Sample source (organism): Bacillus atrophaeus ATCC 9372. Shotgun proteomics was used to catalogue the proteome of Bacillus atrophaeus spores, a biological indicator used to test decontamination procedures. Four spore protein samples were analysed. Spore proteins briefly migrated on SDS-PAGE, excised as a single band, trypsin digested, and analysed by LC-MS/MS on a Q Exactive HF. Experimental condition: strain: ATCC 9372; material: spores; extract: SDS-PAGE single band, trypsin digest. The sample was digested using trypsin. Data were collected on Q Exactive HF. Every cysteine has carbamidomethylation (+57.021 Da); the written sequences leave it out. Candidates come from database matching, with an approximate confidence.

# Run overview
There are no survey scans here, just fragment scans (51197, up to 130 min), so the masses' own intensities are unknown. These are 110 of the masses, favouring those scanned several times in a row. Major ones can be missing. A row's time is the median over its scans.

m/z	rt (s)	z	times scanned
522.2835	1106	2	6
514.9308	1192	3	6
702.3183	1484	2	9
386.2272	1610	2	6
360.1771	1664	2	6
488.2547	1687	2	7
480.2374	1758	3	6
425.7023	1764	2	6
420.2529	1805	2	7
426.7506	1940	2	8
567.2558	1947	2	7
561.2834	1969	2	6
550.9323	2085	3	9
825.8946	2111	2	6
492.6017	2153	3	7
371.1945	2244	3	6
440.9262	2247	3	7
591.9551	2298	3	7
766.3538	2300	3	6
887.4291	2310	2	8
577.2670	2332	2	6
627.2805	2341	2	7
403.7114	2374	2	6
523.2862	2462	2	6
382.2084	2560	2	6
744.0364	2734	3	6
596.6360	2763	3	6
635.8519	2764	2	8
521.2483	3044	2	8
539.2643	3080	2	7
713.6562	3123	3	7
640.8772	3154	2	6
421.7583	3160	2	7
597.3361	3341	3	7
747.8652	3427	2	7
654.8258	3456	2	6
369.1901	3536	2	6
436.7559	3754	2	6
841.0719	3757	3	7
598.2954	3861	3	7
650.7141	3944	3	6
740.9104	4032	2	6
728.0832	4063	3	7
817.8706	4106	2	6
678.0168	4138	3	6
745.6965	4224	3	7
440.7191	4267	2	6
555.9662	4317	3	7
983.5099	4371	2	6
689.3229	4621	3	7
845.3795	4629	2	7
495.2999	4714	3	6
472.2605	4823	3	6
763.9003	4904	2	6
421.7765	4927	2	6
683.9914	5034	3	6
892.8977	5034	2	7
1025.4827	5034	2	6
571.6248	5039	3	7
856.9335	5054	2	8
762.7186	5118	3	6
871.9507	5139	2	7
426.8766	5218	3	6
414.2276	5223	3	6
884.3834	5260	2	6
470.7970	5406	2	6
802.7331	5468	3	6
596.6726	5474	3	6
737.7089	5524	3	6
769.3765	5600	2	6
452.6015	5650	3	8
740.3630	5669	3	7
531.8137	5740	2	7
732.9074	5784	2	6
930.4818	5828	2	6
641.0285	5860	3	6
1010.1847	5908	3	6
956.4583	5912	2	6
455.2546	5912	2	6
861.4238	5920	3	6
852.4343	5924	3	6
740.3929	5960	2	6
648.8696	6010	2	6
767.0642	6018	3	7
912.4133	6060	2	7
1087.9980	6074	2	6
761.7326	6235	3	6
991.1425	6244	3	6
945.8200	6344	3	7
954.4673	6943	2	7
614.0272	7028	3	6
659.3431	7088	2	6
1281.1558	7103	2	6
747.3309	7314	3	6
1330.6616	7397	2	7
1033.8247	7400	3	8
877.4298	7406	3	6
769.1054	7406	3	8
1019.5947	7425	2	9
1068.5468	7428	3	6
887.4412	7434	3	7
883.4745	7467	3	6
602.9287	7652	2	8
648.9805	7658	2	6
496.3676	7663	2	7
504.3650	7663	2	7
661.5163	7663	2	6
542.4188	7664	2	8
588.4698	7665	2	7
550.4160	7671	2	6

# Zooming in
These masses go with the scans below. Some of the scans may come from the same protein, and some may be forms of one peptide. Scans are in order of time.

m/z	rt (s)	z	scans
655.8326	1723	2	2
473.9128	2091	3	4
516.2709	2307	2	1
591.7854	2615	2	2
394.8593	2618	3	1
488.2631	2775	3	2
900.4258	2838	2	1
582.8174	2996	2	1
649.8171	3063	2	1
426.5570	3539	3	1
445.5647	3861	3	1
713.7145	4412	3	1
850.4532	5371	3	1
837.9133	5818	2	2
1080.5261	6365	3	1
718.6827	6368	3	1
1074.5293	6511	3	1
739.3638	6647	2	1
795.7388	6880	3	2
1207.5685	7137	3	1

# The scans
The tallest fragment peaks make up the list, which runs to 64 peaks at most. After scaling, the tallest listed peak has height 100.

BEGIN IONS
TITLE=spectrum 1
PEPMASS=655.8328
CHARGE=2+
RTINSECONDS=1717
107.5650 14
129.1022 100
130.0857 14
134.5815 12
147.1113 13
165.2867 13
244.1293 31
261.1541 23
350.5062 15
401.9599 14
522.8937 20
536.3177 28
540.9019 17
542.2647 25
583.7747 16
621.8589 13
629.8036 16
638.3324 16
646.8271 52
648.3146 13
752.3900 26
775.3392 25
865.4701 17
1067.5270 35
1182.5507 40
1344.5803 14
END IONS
Candidate: KDSDLTDKFNK
ID confidence: confident, 99%
Labelled peaks: 147.11 (y1), 261.15 (y2), 536.32 (y4), 752.39 (y6), 865.47 (y7), 1067.53 (y9), 1182.55 (y10), 244.13 (b2), 775.34 (b7), 129.10 (y1-H2O), 130.09 (y1-NH3), 646.83 (precursor-H2O 2+)

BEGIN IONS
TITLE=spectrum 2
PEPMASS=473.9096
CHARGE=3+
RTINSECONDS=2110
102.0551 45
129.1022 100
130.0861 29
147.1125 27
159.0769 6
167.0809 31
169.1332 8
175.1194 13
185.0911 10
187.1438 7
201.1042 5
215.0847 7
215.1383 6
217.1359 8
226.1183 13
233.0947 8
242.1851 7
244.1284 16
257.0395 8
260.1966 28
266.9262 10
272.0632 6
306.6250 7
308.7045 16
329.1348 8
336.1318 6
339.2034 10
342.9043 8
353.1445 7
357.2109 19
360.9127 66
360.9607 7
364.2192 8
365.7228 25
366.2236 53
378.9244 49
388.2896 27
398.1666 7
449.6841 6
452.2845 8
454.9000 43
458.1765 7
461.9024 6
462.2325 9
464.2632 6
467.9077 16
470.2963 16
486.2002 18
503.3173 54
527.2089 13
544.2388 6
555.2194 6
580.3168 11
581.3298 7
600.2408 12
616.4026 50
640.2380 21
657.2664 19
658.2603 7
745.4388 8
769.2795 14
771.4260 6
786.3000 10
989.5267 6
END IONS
Candidate: EMKDNGELDKLK
ID confidence: confident, 99%
Labelled peaks: 147.11 (y1), 260.20 (y2), 388.29 (y3), 503.32 (y4), 616.40 (y5), 308.70 (y5 2+), 745.44 (y6), 580.32 (y10 2+), 129.10 (y1-H2O), 130.09 (y1-NH3), 242.19 (y2-H2O), 364.22 (y6-H2O 2+), 486.20 (b4-H2O), 600.24 (b5-H2O), 657.27 (b6-H2O), 329.13 (b6-H2O 2+), 786.30 (b7-H2O), 102.06 (a1), 233.09 (a2), 467.91 (precursor-H2O 3+), 357.21 (int LDK), 470.30 (int LDKL)

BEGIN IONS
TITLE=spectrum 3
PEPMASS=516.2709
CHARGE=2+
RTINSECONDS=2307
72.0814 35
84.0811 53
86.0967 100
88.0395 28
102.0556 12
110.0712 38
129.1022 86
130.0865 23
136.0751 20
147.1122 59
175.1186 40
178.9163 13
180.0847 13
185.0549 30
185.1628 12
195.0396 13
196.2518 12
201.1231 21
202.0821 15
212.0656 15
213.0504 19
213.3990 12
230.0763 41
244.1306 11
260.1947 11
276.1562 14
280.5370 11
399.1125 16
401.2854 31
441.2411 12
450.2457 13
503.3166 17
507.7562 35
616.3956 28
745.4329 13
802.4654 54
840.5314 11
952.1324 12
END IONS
Compared with scan 2, the neutral mass is about 388.18 Da lighter. The peaks in common include that scan's y1, y2, y4, y5 and y6.
Candidate: DNGELDKLK
ID confidence: confident, 99%
Labelled peaks: 147.11 (y1), 260.19 (y2), 503.32 (y4), 616.40 (y5), 745.43 (y6), 802.47 (y7), 230.08 (b2), 129.10 (y1-H2O), 130.09 (y1-NH3), 450.25 (y8-NH3 2+), 212.07 (b2-H2O), 213.05 (b2-NH3), 399.11 (b4-NH3), 88.04 (a1), 202.08 (a2), 507.76 (precursor-NH3 2+), 84.08 (imm(K-NH3)), 86.10 (imm(L/I)), 102.06 (imm(E))

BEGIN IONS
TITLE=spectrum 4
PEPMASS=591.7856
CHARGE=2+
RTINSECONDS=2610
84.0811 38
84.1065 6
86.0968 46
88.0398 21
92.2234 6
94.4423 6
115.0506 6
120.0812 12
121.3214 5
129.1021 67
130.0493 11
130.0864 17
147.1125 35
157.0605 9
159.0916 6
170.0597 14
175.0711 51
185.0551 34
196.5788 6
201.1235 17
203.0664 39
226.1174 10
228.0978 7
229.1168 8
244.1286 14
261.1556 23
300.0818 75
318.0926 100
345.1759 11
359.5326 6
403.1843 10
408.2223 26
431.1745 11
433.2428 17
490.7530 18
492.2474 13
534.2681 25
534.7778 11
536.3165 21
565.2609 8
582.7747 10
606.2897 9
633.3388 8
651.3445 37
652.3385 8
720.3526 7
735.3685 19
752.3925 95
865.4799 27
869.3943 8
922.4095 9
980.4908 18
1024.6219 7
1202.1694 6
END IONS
Relative to scan 1, this peptide measures about 128.09 Da lighter. Recurring here: that scan's y1, y2, y4, y6 and y7.
Candidate: DSDLTDKFNK
ID confidence: confident, 99%
Labelled peaks: 147.11 (y1), 261.16 (y2), 408.22 (y3), 536.32 (y4), 651.34 (y5), 752.39 (y6), 865.48 (y7), 433.24 (y7 2+), 980.49 (y8), 490.75 (y8 2+), 534.27 (y9 2+), 203.07 (b2), 318.09 (b3), 431.17 (b4), 922.41 (b8), 129.10 (y1-H2O), 130.09 (y1-NH3), 244.13 (y2-NH3), 633.34 (y5-H2O), 735.37 (y6-NH3), 185.06 (b2-H2O), 300.08 (b3-H2O), 88.04 (a1), 175.07 (a2), 403.18 (a4), 582.77 (precursor-H2O 2+), 201.12 (int DL-CO), 229.12 (int DL), 345.18 (int TDK), 492.25 (int TDKF), 84.08 (imm(K-NH3)), 86.10 (imm(L/I)), 120.08 (imm(F))

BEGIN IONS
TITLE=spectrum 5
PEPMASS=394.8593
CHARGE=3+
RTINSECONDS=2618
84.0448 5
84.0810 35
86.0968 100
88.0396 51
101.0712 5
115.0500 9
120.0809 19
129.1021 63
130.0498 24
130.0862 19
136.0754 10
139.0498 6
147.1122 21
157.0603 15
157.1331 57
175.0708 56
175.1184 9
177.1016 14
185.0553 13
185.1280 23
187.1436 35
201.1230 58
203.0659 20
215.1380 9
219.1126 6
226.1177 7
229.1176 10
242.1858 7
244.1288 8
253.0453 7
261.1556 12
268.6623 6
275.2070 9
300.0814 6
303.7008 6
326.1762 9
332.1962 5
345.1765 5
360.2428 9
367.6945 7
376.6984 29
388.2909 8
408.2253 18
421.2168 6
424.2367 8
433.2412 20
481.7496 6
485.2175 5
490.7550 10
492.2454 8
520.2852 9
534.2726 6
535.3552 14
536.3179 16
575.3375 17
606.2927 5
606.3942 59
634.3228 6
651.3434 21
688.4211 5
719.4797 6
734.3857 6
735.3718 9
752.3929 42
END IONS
The same neutral mass as scan 4, in a different charge state and at about the same time. Shared peaks include scan 4's y2, y3, y4, y5, y6, y7 2+, y8 2+ and y9 2+.
Candidate: DSDLTDKFNK
ID confidence: confident, 99%
Labelled peaks: 147.11 (y1), 261.16 (y2), 408.23 (y3), 536.32 (y4), 268.66 (y4 2+), 651.34 (y5), 326.18 (y5 2+), 752.39 (y6), 376.70 (y6 2+), 433.24 (y7 2+), 490.76 (y8 2+), 534.27 (y9 2+), 203.07 (b2), 129.10 (y1-H2O), 130.09 (y1-NH3), 244.13 (y2-NH3), 634.32 (y5-NH3), 734.39 (y6-H2O), 735.37 (y6-NH3), 367.69 (y6-H2O 2+), 424.24 (y7-H2O 2+), 481.75 (y8-H2O 2+), 185.06 (b2-H2O), 300.08 (b3-H2O), 88.04 (a1), 175.07 (a2), 187.14 (int LT-CO), 201.12 (int DL-CO), 215.14 (int LT), 229.12 (int DL), 345.18 (int TDK), 492.25 (int TDKF), 84.08 (imm(K-NH3)), 86.10 (imm(L/I)), 120.08 (imm(F))
Likely also present: ALAFLKK, charge 2, m/z 395.76; its peaks: 185.13 (b2), 275.21 (y2), 388.29 (y3), 535.36 (y4), 606.39 (y5), 719.48 (y6)

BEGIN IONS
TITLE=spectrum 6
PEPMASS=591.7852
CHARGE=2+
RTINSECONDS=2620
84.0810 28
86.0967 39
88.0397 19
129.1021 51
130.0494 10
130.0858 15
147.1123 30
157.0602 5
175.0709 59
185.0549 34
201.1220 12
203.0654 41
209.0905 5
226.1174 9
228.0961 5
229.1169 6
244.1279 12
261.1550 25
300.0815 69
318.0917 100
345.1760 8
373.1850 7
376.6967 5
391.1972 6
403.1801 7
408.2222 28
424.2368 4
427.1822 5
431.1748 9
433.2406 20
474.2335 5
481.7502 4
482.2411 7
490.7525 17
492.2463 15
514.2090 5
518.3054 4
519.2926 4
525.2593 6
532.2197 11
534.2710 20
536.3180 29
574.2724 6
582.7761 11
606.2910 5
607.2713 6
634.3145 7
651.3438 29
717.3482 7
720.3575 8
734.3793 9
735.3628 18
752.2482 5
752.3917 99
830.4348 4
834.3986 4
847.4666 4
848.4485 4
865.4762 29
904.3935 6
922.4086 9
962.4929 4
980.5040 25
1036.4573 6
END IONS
Same neutral mass as scan 5, at another charge and at about the same time. Shared peaks include that scan's y3, y4, y5, y6, y6 2+, y7 2+, y8 2+ and y9 2+.
Candidate: DSDLTDKFNK
ID confidence: confident, 99%
Labelled peaks: 147.11 (y1), 261.16 (y2), 408.22 (y3), 536.32 (y4), 651.34 (y5), 752.39 (y6), 376.70 (y6 2+), 865.48 (y7), 433.24 (y7 2+), 980.50 (y8), 490.75 (y8 2+), 534.27 (y9 2+), 203.07 (b2), 318.09 (b3), 431.17 (b4), 532.22 (b5), 922.41 (b8), 1036.46 (b9), 129.10 (y1-H2O), 130.09 (y1-NH3), 244.13 (y2-NH3), 391.20 (y3-NH3), 518.31 (y4-H2O), 519.29 (y4-NH3), 634.31 (y5-NH3), 734.38 (y6-H2O), 735.36 (y6-NH3), 847.47 (y7-H2O), 848.45 (y7-NH3), 424.24 (y7-H2O 2+), 962.49 (y8-H2O), 481.75 (y8-H2O 2+), 482.24 (y8-NH3 2+), 525.26 (y9-H2O 2+), 185.05 (b2-H2O), 300.08 (b3-H2O), 514.21 (b5-H2O), 904.39 (b8-H2O), 88.04 (a1), 175.07 (a2), 403.18 (a4), 582.78 (precursor-H2O 2+), 201.12 (int DL-CO), 229.12 (int DL), 345.18 (int TDK), 492.25 (int TDKF), 84.08 (imm(K-NH3)), 86.10 (imm(L/I))

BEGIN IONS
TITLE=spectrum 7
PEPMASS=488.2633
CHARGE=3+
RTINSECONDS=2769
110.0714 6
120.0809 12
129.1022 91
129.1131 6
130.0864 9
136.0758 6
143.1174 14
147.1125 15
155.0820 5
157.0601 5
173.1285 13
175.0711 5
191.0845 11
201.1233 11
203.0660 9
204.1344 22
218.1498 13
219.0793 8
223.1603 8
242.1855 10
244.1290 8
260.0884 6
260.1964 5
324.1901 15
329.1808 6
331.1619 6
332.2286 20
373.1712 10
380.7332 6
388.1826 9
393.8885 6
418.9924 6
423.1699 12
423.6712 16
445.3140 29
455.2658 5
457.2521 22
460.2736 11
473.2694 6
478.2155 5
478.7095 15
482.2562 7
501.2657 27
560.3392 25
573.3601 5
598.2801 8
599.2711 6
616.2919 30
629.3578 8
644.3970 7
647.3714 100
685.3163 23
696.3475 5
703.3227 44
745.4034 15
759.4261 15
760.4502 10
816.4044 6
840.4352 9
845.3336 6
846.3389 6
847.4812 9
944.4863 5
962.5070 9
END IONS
Candidate: KDSGIDSLSDLKGK
ID confidence: confident, 99%
Labelled peaks: 147.11 (y1), 204.13 (y2), 332.23 (y3), 445.31 (y4), 223.16 (y4 2+), 560.34 (y5), 647.37 (y6), 324.19 (y6 2+), 760.45 (y7), 380.73 (y7 2+), 847.48 (y8), 962.51 (y9), 244.13 (b2), 331.16 (b3), 388.18 (b4), 501.27 (b5), 616.29 (b6), 703.32 (b7), 816.40 (b8), 129.10 (y1-H2O), 130.09 (y1-NH3), 629.36 (y6-H2O), 598.28 (b6-H2O), 599.27 (b6-NH3), 685.32 (b7-H2O), 473.27 (a5), 482.26 (precursor-H2O 3+), 173.13 (int SL-CO), 175.07 (int DS-CO), 201.12 (int SL), 203.07 (int DS), 242.19 (int LK), 260.09 (int DSG), 373.17 (int DSGI)
Likely also present: M[+15.9949]ADAILEAK, charge 2, m/z 489.25; its peaks: 218.15 (y2), 219.08 (b2), 460.27 (y4), 573.36 (y5), 644.40 (y6), 759.43 (y7)

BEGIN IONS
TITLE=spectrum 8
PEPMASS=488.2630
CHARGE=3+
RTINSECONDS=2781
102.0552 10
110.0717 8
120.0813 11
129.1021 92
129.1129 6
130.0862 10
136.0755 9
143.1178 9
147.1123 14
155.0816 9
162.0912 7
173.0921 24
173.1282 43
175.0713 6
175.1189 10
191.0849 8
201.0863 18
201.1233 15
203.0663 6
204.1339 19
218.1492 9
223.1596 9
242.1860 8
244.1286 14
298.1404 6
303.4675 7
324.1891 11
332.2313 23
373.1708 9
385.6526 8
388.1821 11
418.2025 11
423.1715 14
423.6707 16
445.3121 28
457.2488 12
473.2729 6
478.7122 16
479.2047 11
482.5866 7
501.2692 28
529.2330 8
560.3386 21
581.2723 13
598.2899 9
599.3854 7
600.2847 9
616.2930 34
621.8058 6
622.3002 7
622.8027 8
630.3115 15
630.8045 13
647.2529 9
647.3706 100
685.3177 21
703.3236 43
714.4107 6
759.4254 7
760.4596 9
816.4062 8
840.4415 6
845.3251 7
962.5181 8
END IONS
The same precursor as scan 7 and at about the same time. Shared peaks include that scan's y3, y4, y4 2+, y5, y6, y6 2+, y7 and y9.
Candidate: KDSGIDSLSDLKGK
ID confidence: confident, 99%
Labelled peaks: 147.11 (y1), 204.13 (y2), 332.23 (y3), 445.31 (y4), 223.16 (y4 2+), 560.34 (y5), 647.37 (y6), 324.19 (y6 2+), 760.46 (y7), 962.52 (y9), 244.13 (b2), 388.18 (b4), 501.27 (b5), 616.29 (b6), 703.32 (b7), 816.41 (b8), 129.10 (y1-H2O), 130.09 (y1-NH3), 685.32 (b7-H2O), 473.27 (a5), 482.59 (precursor-NH3 3+), 173.13 (int SL-CO), 175.07 (int DS-CO), 201.12 (int SL), 203.07 (int DS), 242.19 (int LK), 373.17 (int DSGI)

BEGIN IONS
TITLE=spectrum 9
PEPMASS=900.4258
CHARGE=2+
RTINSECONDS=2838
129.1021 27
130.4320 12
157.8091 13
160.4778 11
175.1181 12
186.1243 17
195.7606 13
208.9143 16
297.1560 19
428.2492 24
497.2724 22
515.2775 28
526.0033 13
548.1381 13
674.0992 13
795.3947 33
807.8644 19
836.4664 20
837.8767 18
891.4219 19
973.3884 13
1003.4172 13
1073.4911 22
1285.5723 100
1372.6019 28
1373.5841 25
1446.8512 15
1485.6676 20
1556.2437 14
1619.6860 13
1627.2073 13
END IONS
Candidate: GKELSPDYDFKTEDR
ID confidence: confident, 99%
Labelled peaks: 175.12 (y1), 795.39 (y6), 1073.49 (y8), 1285.57 (y10), 1372.60 (y11), 1485.67 (y12), 807.86 (y13 2+), 186.12 (b2), 428.25 (b4), 515.28 (b5), 297.16 (b3-H2O), 497.27 (b5-H2O), 891.42 (precursor-H2O 2+)

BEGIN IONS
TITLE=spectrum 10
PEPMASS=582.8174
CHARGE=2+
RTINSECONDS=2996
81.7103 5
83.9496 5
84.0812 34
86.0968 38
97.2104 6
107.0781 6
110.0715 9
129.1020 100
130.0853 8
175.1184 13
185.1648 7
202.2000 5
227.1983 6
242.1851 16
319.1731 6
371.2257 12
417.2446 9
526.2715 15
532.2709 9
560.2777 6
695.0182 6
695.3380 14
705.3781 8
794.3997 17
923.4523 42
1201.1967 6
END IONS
Candidate: LKEVYDLER
ID confidence: confident, 99%
Labelled peaks: 175.12 (y1), 417.24 (y3), 532.27 (y4), 695.34 (y5), 794.40 (y6), 923.45 (y7), 526.27 (y8 2+), 242.19 (b2), 371.23 (b3), 84.08 (imm(K-NH3)), 86.10 (imm(L/I))

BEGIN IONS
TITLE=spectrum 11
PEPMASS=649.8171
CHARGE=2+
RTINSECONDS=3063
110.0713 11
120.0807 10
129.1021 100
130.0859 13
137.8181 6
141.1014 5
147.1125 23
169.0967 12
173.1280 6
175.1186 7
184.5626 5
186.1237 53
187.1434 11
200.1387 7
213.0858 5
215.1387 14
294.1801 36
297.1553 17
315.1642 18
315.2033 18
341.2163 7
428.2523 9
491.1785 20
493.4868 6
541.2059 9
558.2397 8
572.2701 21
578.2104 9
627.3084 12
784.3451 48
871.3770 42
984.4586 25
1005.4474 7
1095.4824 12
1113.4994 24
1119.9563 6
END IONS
Compared with scan 9, the neutral mass is about 501.22 Da lighter. Shared peaks include scan 9's b2 and b4. Shifted by that mass: scan 9's y6 to 294.18 (y2 here), y8 to 572.27 (y4 here), y10 to 784.35 (y6 here), y11 to 871.38 (y7 here), y12 to 984.46 (y8 here).
Candidate: GKELSPDYDFK
ID confidence: confident, 99%
Labelled peaks: 147.11 (y1), 294.18 (y2), 572.27 (y4), 784.35 (y6), 871.38 (y7), 984.46 (y8), 1113.50 (y9), 186.12 (b2), 315.16 (b3), 428.25 (b4), 1005.45 (b9), 129.10 (y1-H2O), 130.09 (y1-NH3), 1095.48 (y9-H2O), 169.10 (b2-NH3), 297.16 (b3-H2O), 213.09 (int PD), 491.18 (int PDYD), 120.08 (imm(F))

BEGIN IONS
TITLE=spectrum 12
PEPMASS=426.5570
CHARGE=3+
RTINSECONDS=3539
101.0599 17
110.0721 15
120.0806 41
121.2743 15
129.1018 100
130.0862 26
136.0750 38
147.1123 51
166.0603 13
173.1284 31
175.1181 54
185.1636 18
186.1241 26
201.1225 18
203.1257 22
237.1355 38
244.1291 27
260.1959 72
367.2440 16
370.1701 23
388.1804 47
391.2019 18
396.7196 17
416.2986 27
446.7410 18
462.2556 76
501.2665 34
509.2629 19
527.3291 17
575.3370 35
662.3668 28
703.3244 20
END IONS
Against scan 8, the neutral mass is about 185.12 Da lighter. The peaks in common include scan 8's b2, b4, b5, b7 and y1. Moved by the same mass: that scan's y4 to 260.20 (y2 here), y6 to 462.26 (y4 here), y7 to 575.34 (y5 here).
Candidate: KDSGIDSLSDLK
ID confidence: confident, 99%
Labelled peaks: 147.11 (y1), 260.20 (y2), 462.26 (y4), 575.34 (y5), 662.37 (y6), 244.13 (b2), 388.18 (b4), 501.27 (b5), 703.32 (b7), 129.10 (y1-H2O), 130.09 (y1-NH3), 509.26 (y10-NH3 2+), 370.17 (b4-H2O), 173.13 (int SL-CO), 201.12 (int SL)

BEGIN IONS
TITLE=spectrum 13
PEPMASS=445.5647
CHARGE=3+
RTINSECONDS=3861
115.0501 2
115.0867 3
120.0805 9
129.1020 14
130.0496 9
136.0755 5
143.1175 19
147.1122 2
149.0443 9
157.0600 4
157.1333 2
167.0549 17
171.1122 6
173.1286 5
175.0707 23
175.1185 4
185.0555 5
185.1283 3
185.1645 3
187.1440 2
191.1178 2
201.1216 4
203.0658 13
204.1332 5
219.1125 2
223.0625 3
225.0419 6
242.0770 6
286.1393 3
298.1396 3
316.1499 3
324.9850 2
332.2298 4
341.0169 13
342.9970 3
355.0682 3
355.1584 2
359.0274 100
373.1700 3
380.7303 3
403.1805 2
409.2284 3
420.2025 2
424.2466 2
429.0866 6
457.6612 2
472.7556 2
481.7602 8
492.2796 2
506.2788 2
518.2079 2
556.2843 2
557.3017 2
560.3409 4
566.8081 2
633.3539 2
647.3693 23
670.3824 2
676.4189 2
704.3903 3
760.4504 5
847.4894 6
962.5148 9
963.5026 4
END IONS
Compared with scan 8, the neutral mass is about 128.09 Da lighter. The peaks in common include scan 8's y1, y2, y3, y5, y6, y7 and y9. Moved by the same mass: that scan's b5 to 373.17 (b4 here).
Candidate: DSGIDSLSDLKGK
ID confidence: confident, 99%
Labelled peaks: 147.11 (y1), 204.13 (y2), 332.23 (y3), 560.34 (y5), 647.37 (y6), 760.45 (y7), 380.73 (y7 2+), 847.49 (y8), 424.25 (y8 2+), 962.51 (y9), 481.76 (y9 2+), 566.81 (y11 2+), 203.07 (b2), 373.17 (b4), 129.10 (y1-H2O), 472.76 (y9-H2O 2+), 185.06 (b2-H2O), 242.08 (b3-H2O), 355.16 (b4-H2O), 175.07 (a2), 286.14 (int GID), 298.14 (int IDS-H2O), 316.15 (int IDS), 403.18 (int DSLS)

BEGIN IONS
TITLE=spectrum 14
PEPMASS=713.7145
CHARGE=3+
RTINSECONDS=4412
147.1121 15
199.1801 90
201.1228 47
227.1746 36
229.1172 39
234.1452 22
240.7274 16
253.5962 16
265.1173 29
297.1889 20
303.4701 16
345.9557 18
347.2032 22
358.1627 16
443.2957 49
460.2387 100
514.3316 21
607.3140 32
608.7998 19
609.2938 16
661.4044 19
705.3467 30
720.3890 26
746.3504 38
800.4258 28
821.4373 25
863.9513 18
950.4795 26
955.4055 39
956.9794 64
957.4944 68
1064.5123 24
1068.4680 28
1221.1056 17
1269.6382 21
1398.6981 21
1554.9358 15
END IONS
Candidate: IIADSIEKSDYATAFAPAKK
ID confidence: probable, 90%
Labelled peaks: 147.11 (y1), 443.30 (y4), 514.33 (y5), 661.40 (y6), 1269.64 (y12), 863.95 (y16 2+), 956.98 (y18 2+), 227.17 (b2), 199.18 (a2), 297.19 (int PAK)

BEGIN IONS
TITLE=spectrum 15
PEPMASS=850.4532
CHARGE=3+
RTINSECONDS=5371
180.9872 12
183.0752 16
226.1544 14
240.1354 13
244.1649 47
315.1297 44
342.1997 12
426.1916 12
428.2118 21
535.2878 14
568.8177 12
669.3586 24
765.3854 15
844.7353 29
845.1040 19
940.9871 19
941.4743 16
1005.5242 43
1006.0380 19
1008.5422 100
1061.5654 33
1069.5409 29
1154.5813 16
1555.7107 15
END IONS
Candidate: AQDILKELENTGTKPELPAQEPK
ID confidence: probable, 90%
Labelled peaks: 244.16 (y2), 669.36 (y6), 1008.54 (y9), 568.82 (y10 2+), 1061.57 (y19 2+), 315.13 (b3), 428.21 (b4), 940.99 (b17 2+), 226.15 (y2-H2O), 183.08 (b2-NH3), 342.20 (int DIL)

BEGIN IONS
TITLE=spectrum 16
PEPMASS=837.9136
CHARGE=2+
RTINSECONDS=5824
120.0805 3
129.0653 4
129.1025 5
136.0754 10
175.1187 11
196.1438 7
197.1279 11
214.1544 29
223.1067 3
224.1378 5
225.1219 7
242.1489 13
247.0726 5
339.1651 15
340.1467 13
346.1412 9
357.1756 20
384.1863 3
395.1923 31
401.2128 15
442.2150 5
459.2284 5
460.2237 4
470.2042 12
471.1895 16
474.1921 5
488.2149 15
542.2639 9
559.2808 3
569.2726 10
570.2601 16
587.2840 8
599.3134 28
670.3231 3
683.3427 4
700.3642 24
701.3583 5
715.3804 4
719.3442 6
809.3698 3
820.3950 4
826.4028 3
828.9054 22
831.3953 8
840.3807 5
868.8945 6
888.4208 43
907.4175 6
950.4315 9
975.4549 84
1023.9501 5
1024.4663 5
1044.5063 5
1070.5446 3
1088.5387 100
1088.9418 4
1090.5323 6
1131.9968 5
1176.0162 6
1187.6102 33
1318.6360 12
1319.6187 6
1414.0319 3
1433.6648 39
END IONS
Candidate: QIDMVLSGMTPTPER
ID confidence: confident, 99%
Labelled peaks: 175.12 (y1), 401.21 (y3), 599.31 (y5), 831.40 (y7), 888.42 (y8), 1088.54 (y10), 1187.61 (y11), 1318.64 (y12), 1433.66 (y13), 242.15 (b2), 357.18 (b3), 488.21 (b4), 587.28 (b5), 700.36 (b6), 975.45 (b9), 384.19 (y3-NH3), 224.14 (b2-H2O), 225.12 (b2-NH3), 339.17 (b3-H2O), 340.15 (b3-NH3), 470.20 (b4-H2O), 471.19 (b4-NH3), 569.27 (b5-H2O), 570.26 (b5-NH3), 683.34 (b6-NH3), 826.40 (b8-H2O), 214.15 (a2), 460.22 (a4), 828.91 (precursor-H2O 2+), 247.07 (int DM), 346.14 (int DMV), 459.23 (int IDMV)

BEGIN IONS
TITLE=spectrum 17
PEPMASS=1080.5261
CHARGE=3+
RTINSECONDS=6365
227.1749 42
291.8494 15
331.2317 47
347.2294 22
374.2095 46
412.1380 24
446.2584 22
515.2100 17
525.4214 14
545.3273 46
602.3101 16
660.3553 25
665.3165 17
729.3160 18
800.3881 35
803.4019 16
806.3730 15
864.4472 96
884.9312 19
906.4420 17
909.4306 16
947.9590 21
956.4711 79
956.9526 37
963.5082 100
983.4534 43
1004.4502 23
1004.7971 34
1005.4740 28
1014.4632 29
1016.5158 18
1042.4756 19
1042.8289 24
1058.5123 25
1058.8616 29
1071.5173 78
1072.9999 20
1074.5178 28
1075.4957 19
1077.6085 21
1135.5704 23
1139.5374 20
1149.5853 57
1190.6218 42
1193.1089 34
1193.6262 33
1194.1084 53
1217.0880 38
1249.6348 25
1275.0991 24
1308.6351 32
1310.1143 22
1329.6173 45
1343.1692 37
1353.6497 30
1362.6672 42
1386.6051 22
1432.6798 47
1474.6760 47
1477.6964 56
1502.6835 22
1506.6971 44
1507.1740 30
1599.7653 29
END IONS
Candidate: IIM[+15.9949]GTSADYKPFEYKDGDNIVGFDVDLAK isolated at M+2
ID confidence: confident, 99%
Labelled peaks: 331.23 (y3), 446.26 (y4), 545.33 (y5), 660.36 (y6), 864.45 (y8), 963.51 (y9), 1190.62 (y11), 1362.67 (y13), 1477.70 (y14), 803.40 (y15 2+), 884.93 (y16 2+), 1071.52 (y19 2+), 1135.57 (y20 2+), 1217.09 (y21 2+), 1310.11 (y23 2+), 1353.65 (y24 2+), 1432.68 (y26 2+), 227.17 (b2), 374.21 (b3), 1014.46 (y18-NH3 2+)

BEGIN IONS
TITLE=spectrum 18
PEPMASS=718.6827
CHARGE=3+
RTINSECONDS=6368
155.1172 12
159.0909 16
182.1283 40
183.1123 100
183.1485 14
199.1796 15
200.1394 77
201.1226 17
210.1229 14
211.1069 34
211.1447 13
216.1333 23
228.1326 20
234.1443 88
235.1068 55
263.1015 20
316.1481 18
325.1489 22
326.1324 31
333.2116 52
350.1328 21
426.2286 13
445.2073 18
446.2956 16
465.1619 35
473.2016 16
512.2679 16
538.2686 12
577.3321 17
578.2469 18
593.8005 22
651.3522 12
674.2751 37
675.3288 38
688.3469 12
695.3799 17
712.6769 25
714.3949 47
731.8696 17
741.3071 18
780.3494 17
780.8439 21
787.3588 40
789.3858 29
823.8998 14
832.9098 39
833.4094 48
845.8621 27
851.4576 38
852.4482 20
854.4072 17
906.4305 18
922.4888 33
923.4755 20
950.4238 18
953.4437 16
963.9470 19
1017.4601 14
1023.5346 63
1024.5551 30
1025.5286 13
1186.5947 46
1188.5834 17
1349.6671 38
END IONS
Candidate: QVDFSDIYYTAHHMIVSK
ID confidence: confident, 99%
Labelled peaks: 234.14 (y2), 333.21 (y3), 446.30 (y4), 577.33 (y5), 714.39 (y6), 851.46 (y7), 426.23 (y7 2+), 922.49 (y8), 1023.53 (y9), 512.27 (y9 2+), 1186.59 (y10), 593.80 (y10 2+), 1349.67 (y11), 675.33 (y11 2+), 731.87 (y12 2+), 789.39 (y13 2+), 832.91 (y14 2+), 906.43 (y15 2+), 963.95 (y16 2+), 228.13 (b2), 216.13 (y2-H2O), 823.90 (y14-H2O 2+), 210.12 (b2-H2O), 211.11 (b2-NH3), 325.15 (b3-H2O), 326.13 (b3-NH3), 473.20 (b4-NH3), 674.28 (b6-H2O), 787.36 (b7-H2O), 950.42 (b8-H2O), 780.35 (b13-H2O 2+), 780.84 (b13-NH3 2+), 845.86 (b14-H2O 2+), 200.14 (a2), 712.68 (precursor-H2O 3+), 235.11 (int FS), 263.10 (int DF), 316.15 (int SDI), 350.13 (int DFS), 465.16 (int DFSD), 833.41 (y14 2+ 13C)

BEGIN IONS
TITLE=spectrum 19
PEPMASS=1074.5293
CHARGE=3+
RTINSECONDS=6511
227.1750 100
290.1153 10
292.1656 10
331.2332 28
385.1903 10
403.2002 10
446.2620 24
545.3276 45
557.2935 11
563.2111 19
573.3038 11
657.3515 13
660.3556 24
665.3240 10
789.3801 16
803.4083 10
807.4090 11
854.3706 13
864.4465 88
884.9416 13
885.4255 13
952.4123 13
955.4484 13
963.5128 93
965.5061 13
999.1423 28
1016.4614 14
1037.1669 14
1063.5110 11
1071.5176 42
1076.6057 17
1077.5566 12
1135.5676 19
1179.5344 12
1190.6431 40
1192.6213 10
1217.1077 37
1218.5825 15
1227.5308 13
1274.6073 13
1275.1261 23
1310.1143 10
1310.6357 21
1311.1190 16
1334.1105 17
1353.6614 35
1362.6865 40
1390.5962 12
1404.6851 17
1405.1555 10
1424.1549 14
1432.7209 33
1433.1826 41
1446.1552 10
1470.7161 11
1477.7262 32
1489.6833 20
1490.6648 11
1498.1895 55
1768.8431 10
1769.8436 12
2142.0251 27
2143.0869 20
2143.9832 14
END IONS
Candidate: IIMGTSADYKPFEYKDGDNIVGFDVDLAK
ID confidence: confident, 99%
Labelled peaks: 331.23 (y3), 446.26 (y4), 545.33 (y5), 660.36 (y6), 807.41 (y7), 864.45 (y8), 963.51 (y9), 1076.61 (y10), 1190.64 (y11), 1362.69 (y13), 1477.73 (y14), 803.41 (y15 2+), 1768.84 (y16), 884.94 (y16 2+), 2142.03 (y19), 1071.52 (y19 2+), 1135.57 (y20 2+), 1217.11 (y21 2+), 1274.61 (y22 2+), 1310.11 (y23 2+), 1353.66 (y24 2+), 1498.19 (y27 2+), 999.14 (y27 3+), 227.18 (b2), 789.38 (b8), 1016.46 (b18 2+), 1446.16 (b26 2+), 1424.15 (y26-NH3 2+), 1489.68 (y27-NH3 2+), 1063.51 (b10-NH3), 290.12 (int MGT), 292.17 (int YK), 403.20 (int IMGT), 665.32 (int PFEYK), 1769.84 (y16 13C)

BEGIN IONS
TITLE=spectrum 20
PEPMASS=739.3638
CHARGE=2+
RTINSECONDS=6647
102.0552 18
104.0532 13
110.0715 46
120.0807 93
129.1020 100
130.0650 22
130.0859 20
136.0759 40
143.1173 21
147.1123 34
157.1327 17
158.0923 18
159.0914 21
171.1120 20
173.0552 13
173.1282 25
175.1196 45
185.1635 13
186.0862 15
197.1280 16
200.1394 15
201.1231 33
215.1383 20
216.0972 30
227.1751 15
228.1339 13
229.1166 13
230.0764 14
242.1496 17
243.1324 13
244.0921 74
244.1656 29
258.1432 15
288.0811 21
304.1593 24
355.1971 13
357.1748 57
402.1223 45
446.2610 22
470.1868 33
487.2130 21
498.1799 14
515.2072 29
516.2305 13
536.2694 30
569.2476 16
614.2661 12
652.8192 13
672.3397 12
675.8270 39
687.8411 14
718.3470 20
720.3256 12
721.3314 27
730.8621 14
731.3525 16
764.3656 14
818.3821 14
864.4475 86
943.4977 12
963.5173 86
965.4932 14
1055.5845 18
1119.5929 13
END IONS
Against scan 19, the neutral mass is about 1743.85 Da lighter. Recurring here: that scan's y4, y8 and y9.
Candidate: DGDNIVGFDVDLAK
ID confidence: confident, 99%
Labelled peaks: 147.11 (y1), 446.26 (y4), 864.45 (y8), 963.52 (y9), 173.06 (b2), 288.08 (b3), 402.12 (b4), 515.21 (b5), 614.27 (b6), 818.38 (b8), 129.10 (y1-H2O), 130.09 (y1-NH3), 200.14 (y2-H2O), 201.12 (y2-NH3), 498.18 (b5-NH3), 487.21 (a5), 730.86 (precursor-NH3 2+), 120.08 (imm(F))

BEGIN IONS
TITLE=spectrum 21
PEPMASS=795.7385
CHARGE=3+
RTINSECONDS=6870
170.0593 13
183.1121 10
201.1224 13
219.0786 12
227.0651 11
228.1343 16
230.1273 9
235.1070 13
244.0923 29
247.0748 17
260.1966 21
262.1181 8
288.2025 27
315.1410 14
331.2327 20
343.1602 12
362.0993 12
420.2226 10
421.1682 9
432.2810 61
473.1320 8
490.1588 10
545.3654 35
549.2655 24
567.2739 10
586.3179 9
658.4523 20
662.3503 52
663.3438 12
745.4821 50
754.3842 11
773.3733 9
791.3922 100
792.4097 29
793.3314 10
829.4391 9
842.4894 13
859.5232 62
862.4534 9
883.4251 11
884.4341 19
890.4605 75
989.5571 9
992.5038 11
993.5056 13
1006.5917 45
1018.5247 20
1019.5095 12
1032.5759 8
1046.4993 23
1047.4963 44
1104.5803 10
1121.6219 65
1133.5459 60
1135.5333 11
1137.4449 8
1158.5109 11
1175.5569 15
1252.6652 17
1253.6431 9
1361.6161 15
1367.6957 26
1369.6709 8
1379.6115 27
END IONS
Candidate: KAGYEIEVQDMDFNSLITALK
ID confidence: confident, 99%
Labelled peaks: 260.20 (y2), 331.23 (y3), 432.28 (y4), 545.37 (y5), 658.45 (y6), 745.48 (y7), 859.52 (y8), 1006.59 (y9), 1121.62 (y10), 1252.67 (y11), 1367.70 (y12), 420.22 (b4), 549.27 (b5), 662.35 (b6), 791.39 (b7), 890.46 (b8), 1018.52 (b9), 1133.55 (b10), 567.27 (b10 2+), 1379.61 (b12), 842.49 (y8-NH3), 989.56 (y9-NH3), 183.11 (b2-NH3), 201.12 (int SL), 219.08 (int DM-CO), 228.13 (int VQ), 244.09 (int QD), 247.07 (int DM), 262.12 (int FN), 343.16 (int VQD), 362.10 (int DMD), 421.17 (int AGYE), 490.16 (int QDMD)

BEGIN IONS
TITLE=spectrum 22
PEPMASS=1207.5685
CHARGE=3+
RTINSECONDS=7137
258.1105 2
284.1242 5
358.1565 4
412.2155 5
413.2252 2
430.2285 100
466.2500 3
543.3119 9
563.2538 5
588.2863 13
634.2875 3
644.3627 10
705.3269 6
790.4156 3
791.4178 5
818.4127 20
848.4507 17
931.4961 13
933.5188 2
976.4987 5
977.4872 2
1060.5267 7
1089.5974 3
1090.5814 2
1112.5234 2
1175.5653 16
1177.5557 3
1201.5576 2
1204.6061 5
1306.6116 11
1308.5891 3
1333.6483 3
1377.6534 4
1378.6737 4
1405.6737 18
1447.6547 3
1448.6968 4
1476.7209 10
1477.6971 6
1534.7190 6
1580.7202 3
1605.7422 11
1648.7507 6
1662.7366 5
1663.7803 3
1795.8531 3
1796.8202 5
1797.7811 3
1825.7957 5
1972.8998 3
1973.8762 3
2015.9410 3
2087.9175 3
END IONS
Candidate: SGRFDAAIIEDMVAEGYFNSNEDLQGFTIPDAK
ID confidence: confident, 99%
Labelled peaks: 430.23 (y4), 543.31 (y5), 644.36 (y6), 791.42 (y7), 848.45 (y8), 976.50 (y9), 1089.60 (y10), 1204.61 (y11), 1333.65 (y12), 1534.72 (y14), 1648.75 (y15), 1795.85 (y16), 2015.94 (y18), 563.25 (b5), 634.29 (b6), 705.33 (b7), 818.41 (b8), 931.50 (b9), 466.25 (b9 2+), 1060.53 (b10), 1175.57 (b11), 588.29 (b11 2+), 1306.61 (b12), 1405.67 (b13), 1476.72 (b14), 1605.74 (b15), 1972.90 (b18), 412.22 (y4-H2O), 790.42 (a8), 1201.56 (precursor-H2O 3+), 284.12 (int PDA), 358.16 (int IED)

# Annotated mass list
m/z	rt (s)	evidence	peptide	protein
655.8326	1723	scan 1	KDSDLTDKFNK	High affinity arginine ABC transporter binding lipoprotein (A0ABM5LZ24)
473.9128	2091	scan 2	EMKDNGELDKLK	High affinity arginine ABC transporter binding lipoprotein (A0ABM5LZ24)
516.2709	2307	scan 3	DNGELDKLK	High affinity arginine ABC transporter binding lipoprotein (A0ABM5LZ24)
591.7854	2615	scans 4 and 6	DSDLTDKFNK	High affinity arginine ABC transporter binding lipoprotein (A0ABM5LZ24)
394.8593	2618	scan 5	DSDLTDKFNK	High affinity arginine ABC transporter binding lipoprotein (A0ABM5LZ24)
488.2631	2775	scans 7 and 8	KDSGIDSLSDLKGK	High affinity arginine ABC transporter binding lipoprotein (A0ABM5LZ24)
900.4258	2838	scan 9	GKELSPDYDFKTEDR	High affinity arginine ABC transporter binding lipoprotein (A0ABM5LZ24)
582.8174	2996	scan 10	LKEVYDLER	mutS
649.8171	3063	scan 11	GKELSPDYDFK	High affinity arginine ABC transporter binding lipoprotein (A0ABM5LZ24)
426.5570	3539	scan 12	KDSGIDSLSDLK	High affinity arginine ABC transporter binding lipoprotein (A0ABM5LZ24)
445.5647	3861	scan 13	DSGIDSLSDLKGK	High affinity arginine ABC transporter binding lipoprotein (A0ABM5LZ24)
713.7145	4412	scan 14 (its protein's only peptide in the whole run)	IIADSIEKSDYATAFAPAKK	DUF4352 domain-containing protein (A0ABM5M2H8) (rests on one peptide)
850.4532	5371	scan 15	AQDILKELENTGTKPELPAQEPK	mutS
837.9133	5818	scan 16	QIDMVLSGMTPTPER	High affinity arginine ABC transporter binding lipoprotein (A0ABM5LZ24)
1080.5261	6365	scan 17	IIM[+15.9949]GTSADYKPFEYKDGDNIVGFDVDLAK isolated at M+2	High affinity arginine ABC transporter binding lipoprotein (A0ABM5LZ24)
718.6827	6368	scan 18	QVDFSDIYYTAHHMIVSK	High affinity arginine ABC transporter binding lipoprotein (A0ABM5LZ24)
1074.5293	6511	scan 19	IIMGTSADYKPFEYKDGDNIVGFDVDLAK	High affinity arginine ABC transporter binding lipoprotein (A0ABM5LZ24)
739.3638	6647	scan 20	DGDNIVGFDVDLAK	High affinity arginine ABC transporter binding lipoprotein (A0ABM5LZ24)
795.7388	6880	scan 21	KAGYEIEVQDMDFNSLITALK	High affinity arginine ABC transporter binding lipoprotein (A0ABM5LZ24)
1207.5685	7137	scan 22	SGRFDAAIIEDMVAEGYFNSNEDLQGFTIPDAK	High affinity arginine ABC transporter binding lipoprotein (A0ABM5LZ24)

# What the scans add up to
- Scans 1, 2, 3, 4, 5, 6, 7, 8, 9, 11, 12, 13, 16, 17, 18, 19, 20, 21 and 22: 15 peptides of High affinity arginine ABC transporter binding lipoprotein (BATR1942_10300, A0ABM5LZ24). These scans cover residues 34-62, 67-87, 90-104, 107-138, 152-166, 178-210, 222-232 and 236-247 of its 255 residues.
- Scans 10 and 15: 2 peptides of DNA mismatch repair protein MutS (mutS, A0ABM5LWM2). These scans cover residues 329-337 and 777-799 of its 860 residues.